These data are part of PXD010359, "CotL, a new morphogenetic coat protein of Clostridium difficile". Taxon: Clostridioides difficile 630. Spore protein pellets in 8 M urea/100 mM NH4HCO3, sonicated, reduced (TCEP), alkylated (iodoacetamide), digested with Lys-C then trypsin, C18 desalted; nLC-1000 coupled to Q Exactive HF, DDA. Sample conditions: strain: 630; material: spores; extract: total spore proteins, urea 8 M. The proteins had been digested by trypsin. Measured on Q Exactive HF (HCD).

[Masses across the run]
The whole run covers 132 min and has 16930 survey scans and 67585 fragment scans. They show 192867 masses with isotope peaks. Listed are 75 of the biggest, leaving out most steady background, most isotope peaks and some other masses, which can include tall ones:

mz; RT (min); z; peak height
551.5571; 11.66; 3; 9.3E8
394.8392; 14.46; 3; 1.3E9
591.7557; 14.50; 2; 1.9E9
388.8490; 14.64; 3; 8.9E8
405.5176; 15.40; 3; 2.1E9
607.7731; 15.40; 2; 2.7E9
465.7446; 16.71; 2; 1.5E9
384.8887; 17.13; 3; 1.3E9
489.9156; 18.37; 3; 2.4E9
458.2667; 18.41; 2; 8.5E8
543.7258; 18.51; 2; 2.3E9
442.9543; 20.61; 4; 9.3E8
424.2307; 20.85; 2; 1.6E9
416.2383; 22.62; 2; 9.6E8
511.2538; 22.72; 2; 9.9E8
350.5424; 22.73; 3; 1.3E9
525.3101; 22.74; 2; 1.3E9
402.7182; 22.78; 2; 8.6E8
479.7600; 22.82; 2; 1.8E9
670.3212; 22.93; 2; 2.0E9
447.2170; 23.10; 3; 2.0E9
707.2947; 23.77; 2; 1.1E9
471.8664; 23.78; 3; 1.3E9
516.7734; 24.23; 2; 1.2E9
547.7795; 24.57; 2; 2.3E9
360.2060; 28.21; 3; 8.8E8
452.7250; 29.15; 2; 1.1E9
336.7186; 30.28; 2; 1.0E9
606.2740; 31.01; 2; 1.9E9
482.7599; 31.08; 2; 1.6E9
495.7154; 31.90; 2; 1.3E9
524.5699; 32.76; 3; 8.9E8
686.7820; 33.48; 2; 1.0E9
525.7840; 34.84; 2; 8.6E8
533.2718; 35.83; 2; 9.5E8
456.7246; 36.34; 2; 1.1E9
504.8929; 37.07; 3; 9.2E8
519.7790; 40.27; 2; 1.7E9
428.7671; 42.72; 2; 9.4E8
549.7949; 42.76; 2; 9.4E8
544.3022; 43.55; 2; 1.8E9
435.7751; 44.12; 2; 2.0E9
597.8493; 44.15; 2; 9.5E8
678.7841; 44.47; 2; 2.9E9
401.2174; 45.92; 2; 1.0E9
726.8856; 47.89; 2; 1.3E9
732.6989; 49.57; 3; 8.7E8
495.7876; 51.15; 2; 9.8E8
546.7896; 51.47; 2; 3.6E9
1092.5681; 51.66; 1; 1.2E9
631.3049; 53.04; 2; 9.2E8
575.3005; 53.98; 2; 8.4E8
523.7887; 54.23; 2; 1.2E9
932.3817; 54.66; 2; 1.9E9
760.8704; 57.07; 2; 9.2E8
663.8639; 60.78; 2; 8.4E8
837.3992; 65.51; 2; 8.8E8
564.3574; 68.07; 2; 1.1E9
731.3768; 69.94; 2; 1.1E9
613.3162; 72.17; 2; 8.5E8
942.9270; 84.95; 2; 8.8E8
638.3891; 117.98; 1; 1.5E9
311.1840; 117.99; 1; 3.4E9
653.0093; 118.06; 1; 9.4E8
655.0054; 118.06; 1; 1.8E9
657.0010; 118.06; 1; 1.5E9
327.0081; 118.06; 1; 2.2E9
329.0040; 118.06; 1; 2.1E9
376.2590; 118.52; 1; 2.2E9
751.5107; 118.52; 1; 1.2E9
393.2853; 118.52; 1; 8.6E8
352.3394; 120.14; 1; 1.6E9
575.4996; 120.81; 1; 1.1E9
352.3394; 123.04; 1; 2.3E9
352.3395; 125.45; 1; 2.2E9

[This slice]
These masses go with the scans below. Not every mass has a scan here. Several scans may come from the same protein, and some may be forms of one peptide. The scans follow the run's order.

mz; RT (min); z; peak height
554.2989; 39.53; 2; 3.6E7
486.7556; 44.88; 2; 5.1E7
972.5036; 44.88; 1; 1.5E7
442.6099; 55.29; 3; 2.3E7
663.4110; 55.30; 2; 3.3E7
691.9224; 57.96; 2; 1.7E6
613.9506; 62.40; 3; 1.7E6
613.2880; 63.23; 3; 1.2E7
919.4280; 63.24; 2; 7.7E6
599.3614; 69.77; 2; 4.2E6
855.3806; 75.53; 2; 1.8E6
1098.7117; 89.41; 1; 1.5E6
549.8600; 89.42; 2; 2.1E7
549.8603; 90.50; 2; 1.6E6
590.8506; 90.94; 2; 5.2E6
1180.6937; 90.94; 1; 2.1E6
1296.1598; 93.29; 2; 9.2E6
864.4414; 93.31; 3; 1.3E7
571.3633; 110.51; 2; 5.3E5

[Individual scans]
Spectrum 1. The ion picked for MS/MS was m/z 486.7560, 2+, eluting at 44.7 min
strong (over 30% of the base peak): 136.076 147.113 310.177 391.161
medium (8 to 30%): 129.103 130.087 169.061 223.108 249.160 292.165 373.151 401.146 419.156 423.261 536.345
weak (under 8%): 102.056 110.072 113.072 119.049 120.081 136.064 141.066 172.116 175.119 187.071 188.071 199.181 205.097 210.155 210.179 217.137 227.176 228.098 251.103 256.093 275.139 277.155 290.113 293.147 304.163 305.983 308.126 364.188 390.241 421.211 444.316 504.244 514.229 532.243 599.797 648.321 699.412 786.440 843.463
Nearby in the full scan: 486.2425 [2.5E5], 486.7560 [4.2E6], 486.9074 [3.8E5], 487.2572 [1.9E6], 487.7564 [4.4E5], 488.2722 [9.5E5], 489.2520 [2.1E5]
Candidate sequences:
1. EGSYLIYK [99%]
What each peak is:
- 102.056: a1
- 129.103: y1-H2O
- 130.087: y1-NH3
- 136.076: immonium Y
- 147.113: y1
- 169.061: b2-H2O
- 187.071: b2
- 199.181: internal LI-CO
- 223.108: internal SY-CO
- 227.176: internal LI
- 249.160: internal YL-CO
- 251.103: internal SY
- 256.093: b3-H2O
- 277.155: internal YL
- 290.113: internal GSY-H2O
- 292.165: y2-H2O
- 293.147: y2-NH3
- 308.126: internal GSY
- 310.177: y2
- 364.188: internal SYL
- 390.241: internal YLI
- 419.156: b4-H2O
- 421.211: internal GSYL
- 423.261: y3
- 532.243: b5-H2O
- 536.345: y4
- 699.412: y5
- 786.440: y6
- 843.463: y7

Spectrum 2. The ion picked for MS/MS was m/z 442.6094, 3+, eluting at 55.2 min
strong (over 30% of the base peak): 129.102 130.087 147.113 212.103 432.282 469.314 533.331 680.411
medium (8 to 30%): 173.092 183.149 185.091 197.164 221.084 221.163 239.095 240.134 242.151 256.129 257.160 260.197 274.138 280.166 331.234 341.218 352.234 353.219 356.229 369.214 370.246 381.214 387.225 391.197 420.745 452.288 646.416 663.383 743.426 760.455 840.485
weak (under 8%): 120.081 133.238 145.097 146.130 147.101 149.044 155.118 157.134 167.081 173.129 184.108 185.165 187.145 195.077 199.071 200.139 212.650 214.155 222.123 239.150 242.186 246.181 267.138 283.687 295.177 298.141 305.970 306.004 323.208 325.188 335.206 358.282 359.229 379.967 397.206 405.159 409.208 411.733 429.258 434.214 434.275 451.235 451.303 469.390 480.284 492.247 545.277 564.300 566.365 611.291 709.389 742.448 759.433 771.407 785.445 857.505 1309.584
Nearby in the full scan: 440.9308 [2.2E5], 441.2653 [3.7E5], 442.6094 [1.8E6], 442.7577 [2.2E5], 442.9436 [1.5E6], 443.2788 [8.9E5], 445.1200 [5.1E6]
Candidate sequences:
1. KQLVPNLTTAIK [99%]
What each peak is:
- 129.102: y1-H2O
- 130.087: y1-NH3
- 145.097: internal TA-CO
- 147.113: y1
- 173.092: internal TA
- 184.108: internal PN-CO
- 212.103: internal PN
- 214.155: internal QL-CO
- 239.150: b2-H2O
- 240.134: b2-NH3
- 242.151: internal QL
- 242.186: y2-H2O
- 256.129: internal TTA-H2O
- 257.160: b2
- 260.197: y2
- 274.138: internal TTA
- 283.687: b5 2+
- 325.188: internal PNL
- 331.234: y3
- 341.218: internal QLV
- 352.234: b3-H2O
- 353.219: b3-NH3
- 370.246: b3
- 387.225: internal LTTA
- 420.745: y8-NH3 2+
- 429.258: y8 2+
- 432.282: y4
- 451.303: b4-H2O
- 452.288: b4-NH3
- 469.314: b4
- 533.331: y5
- 566.365: b5
- 646.416: y6
- 663.383: b6-NH3
- 680.411: b6
- 742.448: y7-H2O
- 743.426: y7-NH3
- 760.455: y7
- 840.485: y8-NH3
- 857.505: y8

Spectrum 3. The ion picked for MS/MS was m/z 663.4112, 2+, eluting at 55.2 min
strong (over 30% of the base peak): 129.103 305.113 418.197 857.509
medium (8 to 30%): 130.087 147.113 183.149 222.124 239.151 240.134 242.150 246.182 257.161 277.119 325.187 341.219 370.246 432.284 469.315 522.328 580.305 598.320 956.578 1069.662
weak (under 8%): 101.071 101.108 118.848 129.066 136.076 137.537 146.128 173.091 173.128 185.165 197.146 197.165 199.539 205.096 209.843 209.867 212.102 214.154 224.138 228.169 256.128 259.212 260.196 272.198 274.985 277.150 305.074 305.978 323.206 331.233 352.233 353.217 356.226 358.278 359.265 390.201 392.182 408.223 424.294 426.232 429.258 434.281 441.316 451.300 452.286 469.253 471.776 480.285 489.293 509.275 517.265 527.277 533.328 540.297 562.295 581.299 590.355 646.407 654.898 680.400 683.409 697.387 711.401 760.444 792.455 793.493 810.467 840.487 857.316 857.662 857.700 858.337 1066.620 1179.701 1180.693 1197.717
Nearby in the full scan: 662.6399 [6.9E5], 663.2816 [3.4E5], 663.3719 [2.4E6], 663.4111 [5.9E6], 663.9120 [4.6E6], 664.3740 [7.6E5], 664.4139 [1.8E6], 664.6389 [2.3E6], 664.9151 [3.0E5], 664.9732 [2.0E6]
Same neutral mass as scan 2, at another charge and at about the same time. Shared peaks include scan 2's y2, y3, y4, y5, y6, y7, y8 and y8 2+.
Candidate sequences:
1. KQLVPNLTTAIK [99%]
What each peak is:
- 101.071: immonium Q
- 101.108: a1
- 129.103: y1-H2O
- 130.087: y1-NH3
- 147.113: y1
- 173.091: internal TA
- 212.102: internal PN
- 214.154: internal QL-CO
- 239.151: b2-H2O
- 240.134: b2-NH3
- 242.150: internal QL
- 257.161: b2
- 260.196: y2
- 325.187: internal PNL
- 331.233: y3
- 341.219: internal QLV
- 352.233: b3-H2O
- 353.217: b3-NH3
- 370.246: b3
- 426.232: internal PNLT
- 429.258: y8 2+
- 432.284: y4
- 441.316: a4
- 451.300: b4-H2O
- 452.286: b4-NH3
- 469.315: b4
- 489.293: b9-H2O 2+
- 527.277: internal PNLTT
- 533.328: y5
- 590.355: b11 2+
- 598.320: internal PNLTTA
- 646.407: y6
- 654.898: parent-NH3 2+
- 680.400: b6
- 760.444: y7
- 793.493: b7
- 840.487: y8-NH3
- 857.509: y8
- 956.578: y9
- 1066.620: b10
- 1069.662: y10
- 1179.701: b11
- 1180.693: y11-NH3
- 1197.717: y11

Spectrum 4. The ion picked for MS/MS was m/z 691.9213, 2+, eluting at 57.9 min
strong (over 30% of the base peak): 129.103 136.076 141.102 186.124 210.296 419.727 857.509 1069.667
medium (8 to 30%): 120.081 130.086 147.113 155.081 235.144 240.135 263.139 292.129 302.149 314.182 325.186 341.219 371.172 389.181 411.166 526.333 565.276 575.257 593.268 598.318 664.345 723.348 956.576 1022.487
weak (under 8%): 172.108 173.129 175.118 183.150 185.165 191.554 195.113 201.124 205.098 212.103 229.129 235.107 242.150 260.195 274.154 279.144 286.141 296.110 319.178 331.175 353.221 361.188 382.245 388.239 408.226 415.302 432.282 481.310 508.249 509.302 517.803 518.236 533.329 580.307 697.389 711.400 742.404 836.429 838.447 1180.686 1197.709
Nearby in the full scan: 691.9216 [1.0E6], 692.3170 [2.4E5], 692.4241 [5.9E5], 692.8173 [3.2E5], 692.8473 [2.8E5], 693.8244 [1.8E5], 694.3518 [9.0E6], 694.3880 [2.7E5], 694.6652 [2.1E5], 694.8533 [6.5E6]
Relative to scan 3, the neutral mass is about 57.02 Da heavier. The peaks in common include scan 3's y1, y2, y4, y5, y8, y9, y10 and y11. Moved by the same mass: scan 3's b2 to 314.182, b4 to 526.333.
Candidate sequences:
1. [Carbamidomethyl]-KQLVPNLTTAIK [55%]
2. K[Carbamidomethyl]QLVPNLTTAIK [35%]
Localization is not certain.
What each peak is (best match):
- 129.103: y1-H2O
- 130.086: y1-NH3
- 147.113: y1
- 186.124: b1
- 260.195: y2
- 314.182: b2
- 325.186: internal PNL
- 341.219: internal QLV
- 432.282: y4
- 509.302: b4-NH3
- 517.803: b9-H2O 2+
- 526.333: b4
- 533.329: y5
- 598.318: internal PNLTTA
- 857.509: y8
- 956.576: y9
- 1069.667: y10
- 1180.686: y11-NH3
- 1197.709: y11

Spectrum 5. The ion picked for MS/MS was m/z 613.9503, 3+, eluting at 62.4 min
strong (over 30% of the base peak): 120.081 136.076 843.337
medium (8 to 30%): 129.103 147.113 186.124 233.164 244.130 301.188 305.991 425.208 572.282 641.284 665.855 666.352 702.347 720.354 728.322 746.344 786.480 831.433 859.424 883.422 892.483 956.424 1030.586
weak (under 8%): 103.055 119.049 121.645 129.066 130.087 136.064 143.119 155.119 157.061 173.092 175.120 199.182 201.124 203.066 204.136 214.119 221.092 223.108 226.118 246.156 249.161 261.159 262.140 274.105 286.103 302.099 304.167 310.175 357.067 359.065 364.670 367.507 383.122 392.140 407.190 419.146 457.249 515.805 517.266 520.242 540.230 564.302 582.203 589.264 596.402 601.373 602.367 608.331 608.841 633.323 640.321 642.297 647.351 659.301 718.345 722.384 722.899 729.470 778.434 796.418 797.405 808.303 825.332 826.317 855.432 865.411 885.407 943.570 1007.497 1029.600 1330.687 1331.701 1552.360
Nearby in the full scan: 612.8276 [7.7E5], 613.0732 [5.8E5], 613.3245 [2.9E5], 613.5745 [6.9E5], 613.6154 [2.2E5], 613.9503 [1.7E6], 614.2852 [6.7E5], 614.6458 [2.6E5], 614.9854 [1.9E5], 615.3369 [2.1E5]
Candidate sequences:
1. KDEFLSYIN[Deamidated]STDYDK via the M+1 peak [90%]
What each peak is:
- 120.081: immonium F
- 129.103: y1-H2O
- 130.087: y1-NH3
- 136.076: immonium Y
- 147.113: y1
- 201.124: internal LS
- 203.066: internal N[Deamidated]S
- 226.118: b2-H2O
- 233.164: internal FL-CO
- 244.130: b2
- 261.159: internal FL
- 262.140: y2
- 407.190: y3-H2O
- 425.208: y3
- 520.242: b4
- 540.230: y4
- 633.323: b5
- 641.284: y5
- 702.347: b6-H2O
- 720.354: b6
- 825.332: y7-H2O
- 826.317: y7-NH3
- 843.337: y7
- 855.432: a7
- 865.411: b7-H2O
- 883.422: b7
- 956.424: y8

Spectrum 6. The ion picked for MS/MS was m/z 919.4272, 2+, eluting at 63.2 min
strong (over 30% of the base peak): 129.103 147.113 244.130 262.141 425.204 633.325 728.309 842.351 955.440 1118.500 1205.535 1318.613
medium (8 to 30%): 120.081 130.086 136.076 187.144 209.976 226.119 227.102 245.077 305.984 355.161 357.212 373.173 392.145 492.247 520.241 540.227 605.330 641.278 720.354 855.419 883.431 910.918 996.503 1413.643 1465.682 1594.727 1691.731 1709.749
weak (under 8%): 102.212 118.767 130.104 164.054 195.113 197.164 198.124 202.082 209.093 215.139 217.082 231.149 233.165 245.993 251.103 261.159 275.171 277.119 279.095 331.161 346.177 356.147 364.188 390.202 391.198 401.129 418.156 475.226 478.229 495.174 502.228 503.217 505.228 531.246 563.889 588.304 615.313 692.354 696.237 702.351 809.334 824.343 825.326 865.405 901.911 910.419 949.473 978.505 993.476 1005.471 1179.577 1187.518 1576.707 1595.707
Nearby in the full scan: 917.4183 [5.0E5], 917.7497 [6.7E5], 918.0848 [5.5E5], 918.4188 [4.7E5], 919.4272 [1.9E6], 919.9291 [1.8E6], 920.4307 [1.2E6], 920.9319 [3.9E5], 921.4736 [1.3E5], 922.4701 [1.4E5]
Candidate sequences:
1. KDEFLSYINSTDYDK [99%]
What each peak is:
- 120.081: immonium F
- 129.103: y1-H2O
- 130.086: y1-NH3
- 130.104: y1-H2O iso1
- 136.076: immonium Y
- 147.113: y1
- 202.082: internal NS
- 217.082: internal TD
- 226.119: b2-H2O
- 227.102: b2-NH3
- 233.165: internal FL-CO
- 244.130: b2
- 245.077: internal DE
- 251.103: internal SY
- 261.159: internal FL
- 262.141: y2
- 277.119: internal EF
- 279.095: internal DY
- 346.177: internal LSY-H2O
- 355.161: b3-H2O
- 356.147: b3-NH3
- 364.188: internal LSY
- 373.173: b3
- 390.202: internal EFL
- 391.198: internal YIN
- 392.145: internal DEF
- 418.156: internal NSTD
- 425.204: y3
- 478.229: y8 2+
- 492.247: a4
- 495.174: internal TDYD
- 502.228: b4-H2O
- 503.217: b4-NH3
- 505.228: internal DEFL
- 520.241: b4
- 540.227: y4
- 605.330: a5
- 615.313: b5-H2O
- 633.325: b5
- 641.278: y5
- 702.351: b6-H2O
- 720.354: b6
- 728.309: y6
- 824.343: y7-H2O
- 825.326: y7-NH3
- 842.351: y7
- 855.419: a7
- 865.405: b7-H2O
- 883.431: b7
- 910.419: parent-H2O 2+
- 910.918: parent-NH3 2+
- 955.440: y8
- 978.505: b8-H2O
- 996.503: b8
- 1118.500: y9
- 1179.577: b10-H2O
- 1187.518: y10-H2O
- 1205.535: y10
- 1318.613: y11
- 1413.643: b12
- 1465.682: y12
- 1576.707: b13
- 1594.727: y13
- 1691.731: b14
- 1709.749: y14

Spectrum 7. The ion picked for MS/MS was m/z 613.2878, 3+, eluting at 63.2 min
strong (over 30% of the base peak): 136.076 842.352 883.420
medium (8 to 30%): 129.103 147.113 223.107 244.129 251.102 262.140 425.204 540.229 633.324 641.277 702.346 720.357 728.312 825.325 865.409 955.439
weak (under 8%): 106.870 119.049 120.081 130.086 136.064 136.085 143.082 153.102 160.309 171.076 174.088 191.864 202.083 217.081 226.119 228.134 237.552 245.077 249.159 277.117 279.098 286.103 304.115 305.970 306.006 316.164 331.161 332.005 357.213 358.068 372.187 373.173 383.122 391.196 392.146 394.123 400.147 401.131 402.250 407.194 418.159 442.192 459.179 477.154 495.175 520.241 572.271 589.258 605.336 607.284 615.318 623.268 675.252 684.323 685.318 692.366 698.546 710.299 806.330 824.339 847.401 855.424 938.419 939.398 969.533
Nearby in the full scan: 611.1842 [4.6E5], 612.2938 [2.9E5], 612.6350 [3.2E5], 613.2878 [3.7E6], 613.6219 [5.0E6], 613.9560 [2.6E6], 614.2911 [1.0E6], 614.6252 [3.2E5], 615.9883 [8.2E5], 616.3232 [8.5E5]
The same neutral mass as scan 6, at another charge and at about the same time. Shared peaks include scan 6's y1, y2, y3, y4, y5, y6, y7 and y8.
Candidate sequences:
1. KDEFLSYINSTDYDK [99%]
What each peak is:
- 120.081: immonium F
- 129.103: y1-H2O
- 130.086: y1-NH3
- 136.076: immonium Y
- 147.113: y1
- 174.088: internal NS-CO
- 202.083: internal NS
- 217.081: internal TD
- 223.107: internal SY-CO
- 226.119: b2-H2O
- 228.134: internal IN
- 244.129: b2
- 245.077: internal DE
- 251.102: internal SY
- 262.140: y2
- 277.117: internal EF
- 279.098: internal DY
- 286.103: internal STD-H2O
- 304.115: internal STD
- 373.173: b3
- 391.196: internal YIN
- 392.146: internal DEF
- 394.123: internal DYD
- 407.194: y3-H2O
- 418.159: internal NSTD
- 425.204: y3
- 495.175: internal TDYD
- 520.241: b4
- 540.229: y4
- 607.284: parent-H2O 3+
- 615.318: b5-H2O
- 623.268: y5-H2O
- 633.324: b5
- 641.277: y5
- 692.366: a6
- 702.346: b6-H2O
- 710.299: y6-H2O
- 720.357: b6
- 728.312: y6
- 824.339: y7-H2O
- 825.325: y7-NH3
- 842.352: y7
- 855.424: a7
- 865.409: b7-H2O
- 883.420: b7
- 938.419: y8-NH3
- 955.439: y8

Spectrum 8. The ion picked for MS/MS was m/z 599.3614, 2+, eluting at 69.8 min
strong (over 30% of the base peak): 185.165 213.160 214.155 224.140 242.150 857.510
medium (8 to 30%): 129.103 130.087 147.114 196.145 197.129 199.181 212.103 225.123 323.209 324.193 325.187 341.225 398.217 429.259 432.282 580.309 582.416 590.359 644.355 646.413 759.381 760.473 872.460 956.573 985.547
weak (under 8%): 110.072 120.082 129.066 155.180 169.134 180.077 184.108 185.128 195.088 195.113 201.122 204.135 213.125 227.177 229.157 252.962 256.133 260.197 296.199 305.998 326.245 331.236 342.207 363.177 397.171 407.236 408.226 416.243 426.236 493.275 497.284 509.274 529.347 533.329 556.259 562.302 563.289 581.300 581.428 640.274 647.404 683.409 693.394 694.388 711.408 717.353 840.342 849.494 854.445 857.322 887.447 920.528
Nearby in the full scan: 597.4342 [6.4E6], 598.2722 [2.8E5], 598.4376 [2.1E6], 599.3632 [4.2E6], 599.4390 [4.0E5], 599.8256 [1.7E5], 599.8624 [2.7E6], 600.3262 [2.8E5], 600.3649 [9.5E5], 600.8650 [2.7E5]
Against scan 2, the neutral mass is about 128.10 Da lighter. Shared peaks include that scan's y1, y2, y3, y4, y5, y6, y8 and y8 2+. Moved by the same mass: scan 2's b3 to 242.150 (b2 here).
Candidate sequences:
1. QLVPNLTTAIK [99%]
What each peak is:
- 129.103: y1-H2O
- 130.087: y1-NH3
- 147.114: y1
- 169.134: internal VP-CO
- 184.108: internal PN-CO
- 185.128: internal AI
- 197.129: internal VP
- 212.103: internal PN
- 214.155: a2
- 224.140: b2-H2O
- 225.123: b2-NH3
- 242.150: b2
- 260.197: y2
- 323.209: b3-H2O
- 324.193: b3-NH3
- 325.187: internal PNL
- 331.236: y3
- 426.236: internal PNLT
- 429.259: y8 2+
- 432.282: y4
- 533.329: y5
- 590.359: parent-H2O 2+
- 646.413: y6
- 857.510: y8
- 920.528: b9-H2O
- 956.573: y9
Probably co-isolated: VILIDFVGHGK/2 at m/z 599.36, with y2 204.135, b2 213.160, b3 326.245, y4 398.217, y5 497.284, y6 644.355, y7 759.381, y8 872.460, y9 985.547

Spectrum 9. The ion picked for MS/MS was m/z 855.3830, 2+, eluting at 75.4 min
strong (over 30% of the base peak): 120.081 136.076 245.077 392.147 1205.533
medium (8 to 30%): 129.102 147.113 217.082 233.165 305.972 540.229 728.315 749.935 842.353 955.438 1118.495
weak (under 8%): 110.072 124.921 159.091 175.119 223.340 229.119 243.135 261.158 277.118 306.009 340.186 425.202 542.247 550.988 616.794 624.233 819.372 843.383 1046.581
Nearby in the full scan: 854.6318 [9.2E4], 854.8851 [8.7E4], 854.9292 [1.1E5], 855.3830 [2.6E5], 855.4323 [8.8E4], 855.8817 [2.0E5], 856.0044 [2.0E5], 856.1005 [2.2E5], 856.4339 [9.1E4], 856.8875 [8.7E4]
Relative to scan 6, this peptide measures about 128.09 Da lighter. Recurring here: that scan's y1, y3, y4, y6, y7, y8, y9 and y10. Shifted by that mass: scan 6's b3 to 245.077 (b2 here), b4 to 392.147 (b3 here).
Candidate sequences:
1. DEFLSYINSTDYDK [99%]
What each peak is:
- 120.081: immonium F
- 129.102: y1-H2O
- 136.076: immonium Y
- 147.113: y1
- 217.082: a2
- 233.165: internal FL-CO
- 245.077: b2
- 261.158: internal FL
- 277.118: internal EF
- 392.147: b3
- 425.202: y3
- 540.229: y4
- 728.315: y6
- 842.353: y7
- 955.438: y8
- 1118.495: y9
- 1205.533: y10

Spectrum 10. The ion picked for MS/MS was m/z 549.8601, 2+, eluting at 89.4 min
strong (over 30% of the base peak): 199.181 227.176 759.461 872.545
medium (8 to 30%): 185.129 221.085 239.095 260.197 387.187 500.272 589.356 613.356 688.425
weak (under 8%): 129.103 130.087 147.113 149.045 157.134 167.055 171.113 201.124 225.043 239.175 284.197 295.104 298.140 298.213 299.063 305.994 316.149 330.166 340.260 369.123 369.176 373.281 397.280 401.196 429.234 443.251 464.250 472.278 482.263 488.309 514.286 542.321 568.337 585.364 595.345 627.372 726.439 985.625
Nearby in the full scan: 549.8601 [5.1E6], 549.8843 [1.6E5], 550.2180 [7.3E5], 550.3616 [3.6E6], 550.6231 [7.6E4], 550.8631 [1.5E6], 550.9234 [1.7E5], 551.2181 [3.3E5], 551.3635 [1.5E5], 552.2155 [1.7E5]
Candidate sequences:
1. LILAVTDIIK [99%]
What each peak is:
- 129.103: y1-H2O
- 130.087: y1-NH3
- 147.113: y1
- 157.134: internal LA-CO
- 171.113: internal AV
- 185.129: internal LA
- 199.181: a2
- 201.124: internal VT
- 227.176: b2
- 260.197: y2
- 284.197: internal LAV
- 298.140: internal VTD-H2O
- 298.213: internal ILA
- 316.149: internal VTD
- 330.166: internal TDI
- 340.260: b3
- 373.281: y3
- 387.187: internal AVTD
- 397.280: internal ILAV
- 429.234: internal VTDI
- 443.251: internal TDII
- 488.309: y4
- 589.356: y5
- 688.425: y6
- 726.439: b7
- 759.461: y7
- 872.545: y8
- 985.625: y9

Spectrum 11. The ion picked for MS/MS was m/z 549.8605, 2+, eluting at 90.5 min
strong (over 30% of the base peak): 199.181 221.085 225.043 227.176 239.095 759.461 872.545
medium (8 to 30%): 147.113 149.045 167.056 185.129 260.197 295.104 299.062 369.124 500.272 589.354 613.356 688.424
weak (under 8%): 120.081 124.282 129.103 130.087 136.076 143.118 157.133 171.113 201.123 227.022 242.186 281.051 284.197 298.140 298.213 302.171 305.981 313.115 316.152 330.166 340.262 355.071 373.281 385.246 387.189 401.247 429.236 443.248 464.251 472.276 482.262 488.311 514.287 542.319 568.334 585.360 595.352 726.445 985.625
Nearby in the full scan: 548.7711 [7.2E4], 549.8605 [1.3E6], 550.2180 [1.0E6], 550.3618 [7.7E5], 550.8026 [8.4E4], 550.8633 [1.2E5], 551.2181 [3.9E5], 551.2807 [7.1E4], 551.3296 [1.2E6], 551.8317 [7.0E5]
The same precursor as scan 10. The peaks in common include scan 10's y2, y3, y4, y5, y6, y7, y8 and y9.
Candidate sequences:
1. LILAVTDIIK [99%]
What each peak is:
- 129.103: y1-H2O
- 130.087: y1-NH3
- 143.118: internal AV-CO
- 147.113: y1
- 157.133: internal LA-CO
- 171.113: internal AV
- 185.129: internal LA
- 199.181: a2
- 201.123: internal VT
- 227.176: b2
- 242.186: y2-H2O
- 260.197: y2
- 284.197: internal LAV
- 298.140: internal VTD-H2O
- 298.213: internal ILA
- 316.152: internal VTD
- 330.166: internal TDI
- 340.262: b3
- 373.281: y3
- 385.246: internal LAVT
- 387.189: internal AVTD
- 429.236: internal VTDI
- 443.248: internal TDII
- 488.311: y4
- 589.354: y5
- 688.424: y6
- 726.445: b7
- 759.461: y7
- 872.545: y8
- 985.625: y9

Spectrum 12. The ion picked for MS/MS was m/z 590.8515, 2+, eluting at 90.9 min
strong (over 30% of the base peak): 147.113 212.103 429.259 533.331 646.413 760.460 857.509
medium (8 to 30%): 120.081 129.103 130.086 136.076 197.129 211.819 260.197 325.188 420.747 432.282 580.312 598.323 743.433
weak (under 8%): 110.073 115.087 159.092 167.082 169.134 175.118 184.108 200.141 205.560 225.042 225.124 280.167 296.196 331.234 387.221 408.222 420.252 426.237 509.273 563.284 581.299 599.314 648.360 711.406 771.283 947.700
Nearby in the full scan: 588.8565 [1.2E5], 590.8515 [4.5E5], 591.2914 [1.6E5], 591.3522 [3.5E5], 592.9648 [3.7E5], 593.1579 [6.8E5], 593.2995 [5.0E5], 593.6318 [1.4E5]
Relative to scan 8, this peptide measures about 17.02 Da lighter. The peaks in common include that scan's y1, y2, y3, y4, y5, y6, y8 and y8 2+. Shifted by that mass: that scan's b2 to 225.124.
Candidate sequences:
1. [Gln->pyro-Glu]-QLVPNLTTAIK [99%]
What each peak is:
- 129.103: y1-H2O
- 130.086: y1-NH3
- 147.113: y1
- 184.108: internal PN-CO
- 197.129: a2
- 212.103: internal PN
- 225.124: b2
- 260.197: y2
- 296.196: a3
- 325.188: internal PNL
- 331.234: y3
- 387.221: internal LTTA
- 420.252: y8-H2O 2+
- 420.747: y8-NH3 2+
- 426.237: internal PNLT
- 429.259: y8 2+
- 432.282: y4
- 533.331: y5
- 598.323: internal PNLTTA
- 646.413: y6
- 743.433: y7-NH3
- 760.460: y7
- 857.509: y8

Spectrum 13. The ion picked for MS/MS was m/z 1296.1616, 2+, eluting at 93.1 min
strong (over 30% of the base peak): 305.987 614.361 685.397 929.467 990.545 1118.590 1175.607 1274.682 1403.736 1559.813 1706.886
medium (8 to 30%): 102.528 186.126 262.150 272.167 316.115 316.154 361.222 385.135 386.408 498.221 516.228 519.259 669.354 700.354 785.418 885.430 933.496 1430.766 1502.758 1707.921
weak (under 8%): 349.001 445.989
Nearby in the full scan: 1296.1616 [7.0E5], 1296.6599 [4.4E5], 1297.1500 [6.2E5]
Candidate sequences:
1. AEDSLIANAFGVEGVQGTFAPGVVSR [99%]
What each peak is:
- 262.150: y2
- 316.115: b3
- 361.222: y3
- 385.135: b4-H2O
- 498.221: b5-H2O
- 516.228: b5
- 614.361: y6
- 685.397: y7
- 700.354: b7
- 885.430: b9
- 990.545: y10
- 1118.590: y11
- 1274.682: y13
- 1403.736: y14
- 1559.813: y16
- 1706.886: y17

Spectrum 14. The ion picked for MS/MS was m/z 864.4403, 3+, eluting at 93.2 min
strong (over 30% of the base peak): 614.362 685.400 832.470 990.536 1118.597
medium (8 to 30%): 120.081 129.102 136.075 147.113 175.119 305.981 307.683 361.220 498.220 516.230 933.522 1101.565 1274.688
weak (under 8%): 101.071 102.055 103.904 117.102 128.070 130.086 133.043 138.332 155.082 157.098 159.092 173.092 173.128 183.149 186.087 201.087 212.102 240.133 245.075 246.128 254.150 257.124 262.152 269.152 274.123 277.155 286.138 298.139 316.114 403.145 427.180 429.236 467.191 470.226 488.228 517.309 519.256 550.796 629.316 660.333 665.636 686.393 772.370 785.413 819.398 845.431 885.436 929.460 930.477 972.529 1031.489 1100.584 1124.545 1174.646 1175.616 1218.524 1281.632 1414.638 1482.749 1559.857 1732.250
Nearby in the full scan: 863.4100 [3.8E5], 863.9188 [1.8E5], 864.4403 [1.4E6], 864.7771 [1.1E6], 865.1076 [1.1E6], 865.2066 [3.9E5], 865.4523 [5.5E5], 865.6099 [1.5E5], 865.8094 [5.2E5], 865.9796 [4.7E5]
The same neutral mass as scan 13, in a different charge state and at about the same time. Shared peaks include that scan's b9, y2, y3, y6, y7, y10, y11 and y13.
Candidate sequences:
1. AEDSLIANAFGVEGVQGTFAPGVVSR [99%]
What each peak is:
- 101.071: immonium Q
- 102.055: immonium E
- 120.081: immonium F
- 129.102: internal GV-CO
- 155.082: internal PG
- 157.098: internal GV
- 173.092: a2
- 175.119: y1
- 186.087: internal AN
- 201.087: b2
- 245.075: internal ED
- 254.150: internal PGV
- 257.124: internal ANA
- 262.152: y2
- 286.138: internal GVE
- 307.683: y6 2+
- 316.114: b3
- 361.220: y3
- 403.145: b4
- 429.236: internal DSLI
- 498.220: b5-H2O
- 516.230: b5
- 517.309: y5
- 550.796: y11-H2O 2+
- 614.362: y6
- 629.316: b6
- 685.400: y7
- 832.470: y8
- 845.431: y17-NH3 2+
- 885.436: b9
- 933.522: y9
- 972.529: y10-H2O
- 990.536: y10
- 1100.584: y11-H2O
- 1101.565: y11-NH3
- 1118.597: y11
- 1274.688: y13

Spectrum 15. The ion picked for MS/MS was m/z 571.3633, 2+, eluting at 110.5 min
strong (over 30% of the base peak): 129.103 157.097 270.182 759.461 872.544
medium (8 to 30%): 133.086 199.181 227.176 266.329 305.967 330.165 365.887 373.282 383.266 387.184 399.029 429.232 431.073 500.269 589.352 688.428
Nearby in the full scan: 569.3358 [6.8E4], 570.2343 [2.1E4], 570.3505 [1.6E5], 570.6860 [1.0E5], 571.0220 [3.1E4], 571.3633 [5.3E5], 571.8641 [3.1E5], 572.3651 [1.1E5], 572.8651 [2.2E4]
Relative to scan 11, this peptide measures about 43.01 Da heavier. The peaks in common include scan 11's y3, y5, y6, y7 and y8. Moved by the same mass: scan 11's b2 to 270.182, b3 to 383.266.
Candidate sequences:
1. [Carbamyl]-LILAVTDIIK [90%]
What each peak is:
- 129.103: a1
- 157.097: b1
- 199.181: internal IL-CO
- 227.176: internal IL
- 270.182: b2
- 330.165: internal TDI
- 373.282: y3
- 383.266: b3
- 429.232: internal VTDI
- 589.352: y5
- 688.428: y6
- 759.461: y7
- 872.544: y8

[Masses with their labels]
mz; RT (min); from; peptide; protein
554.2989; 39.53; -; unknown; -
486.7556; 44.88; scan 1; EGSYLIYK; ppaC
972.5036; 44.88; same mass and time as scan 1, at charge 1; EGSYLIYK; ppaC
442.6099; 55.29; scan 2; KQLVPNLTTAIK; ppaC
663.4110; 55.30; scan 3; KQLVPNLTTAIK; ppaC
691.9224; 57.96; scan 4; [Carbamidomethyl]-KQLVPNLTTAIK (site uncertain); ppaC
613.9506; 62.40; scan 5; KDEFLSYIN[Deamidated]STDYDK via the M+1 peak; ppaC
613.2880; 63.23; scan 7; KDEFLSYINSTDYDK; ppaC
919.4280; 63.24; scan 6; KDEFLSYINSTDYDK; ppaC
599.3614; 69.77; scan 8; QLVPNLTTAIK; ppaC
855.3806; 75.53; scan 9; DEFLSYINSTDYDK; ppaC
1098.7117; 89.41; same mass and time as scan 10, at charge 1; LILAVTDIIK; ppaC
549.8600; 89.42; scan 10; LILAVTDIIK; ppaC
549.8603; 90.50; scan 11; LILAVTDIIK; ppaC
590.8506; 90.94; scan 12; [Gln->pyro-Glu]-QLVPNLTTAIK; ppaC
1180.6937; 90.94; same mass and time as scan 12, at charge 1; [Gln->pyro-Glu]-QLVPNLTTAIK; ppaC
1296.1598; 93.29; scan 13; AEDSLIANAFGVEGVQGTFAPGVVSR; ppaC
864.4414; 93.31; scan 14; AEDSLIANAFGVEGVQGTFAPGVVSR; ppaC
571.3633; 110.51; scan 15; [Carbamyl]-LILAVTDIIK; ppaC

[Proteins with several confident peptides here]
- Scans 1, 2, 3, 4, 5, 6, 7, 8, 9, 10, 11, 12, 13, 14 and 15: 7 peptides of inorganic diphosphatase (ppaC, Q18D73). These scans cover residues 458-516 and 518-529 of its 532 residues.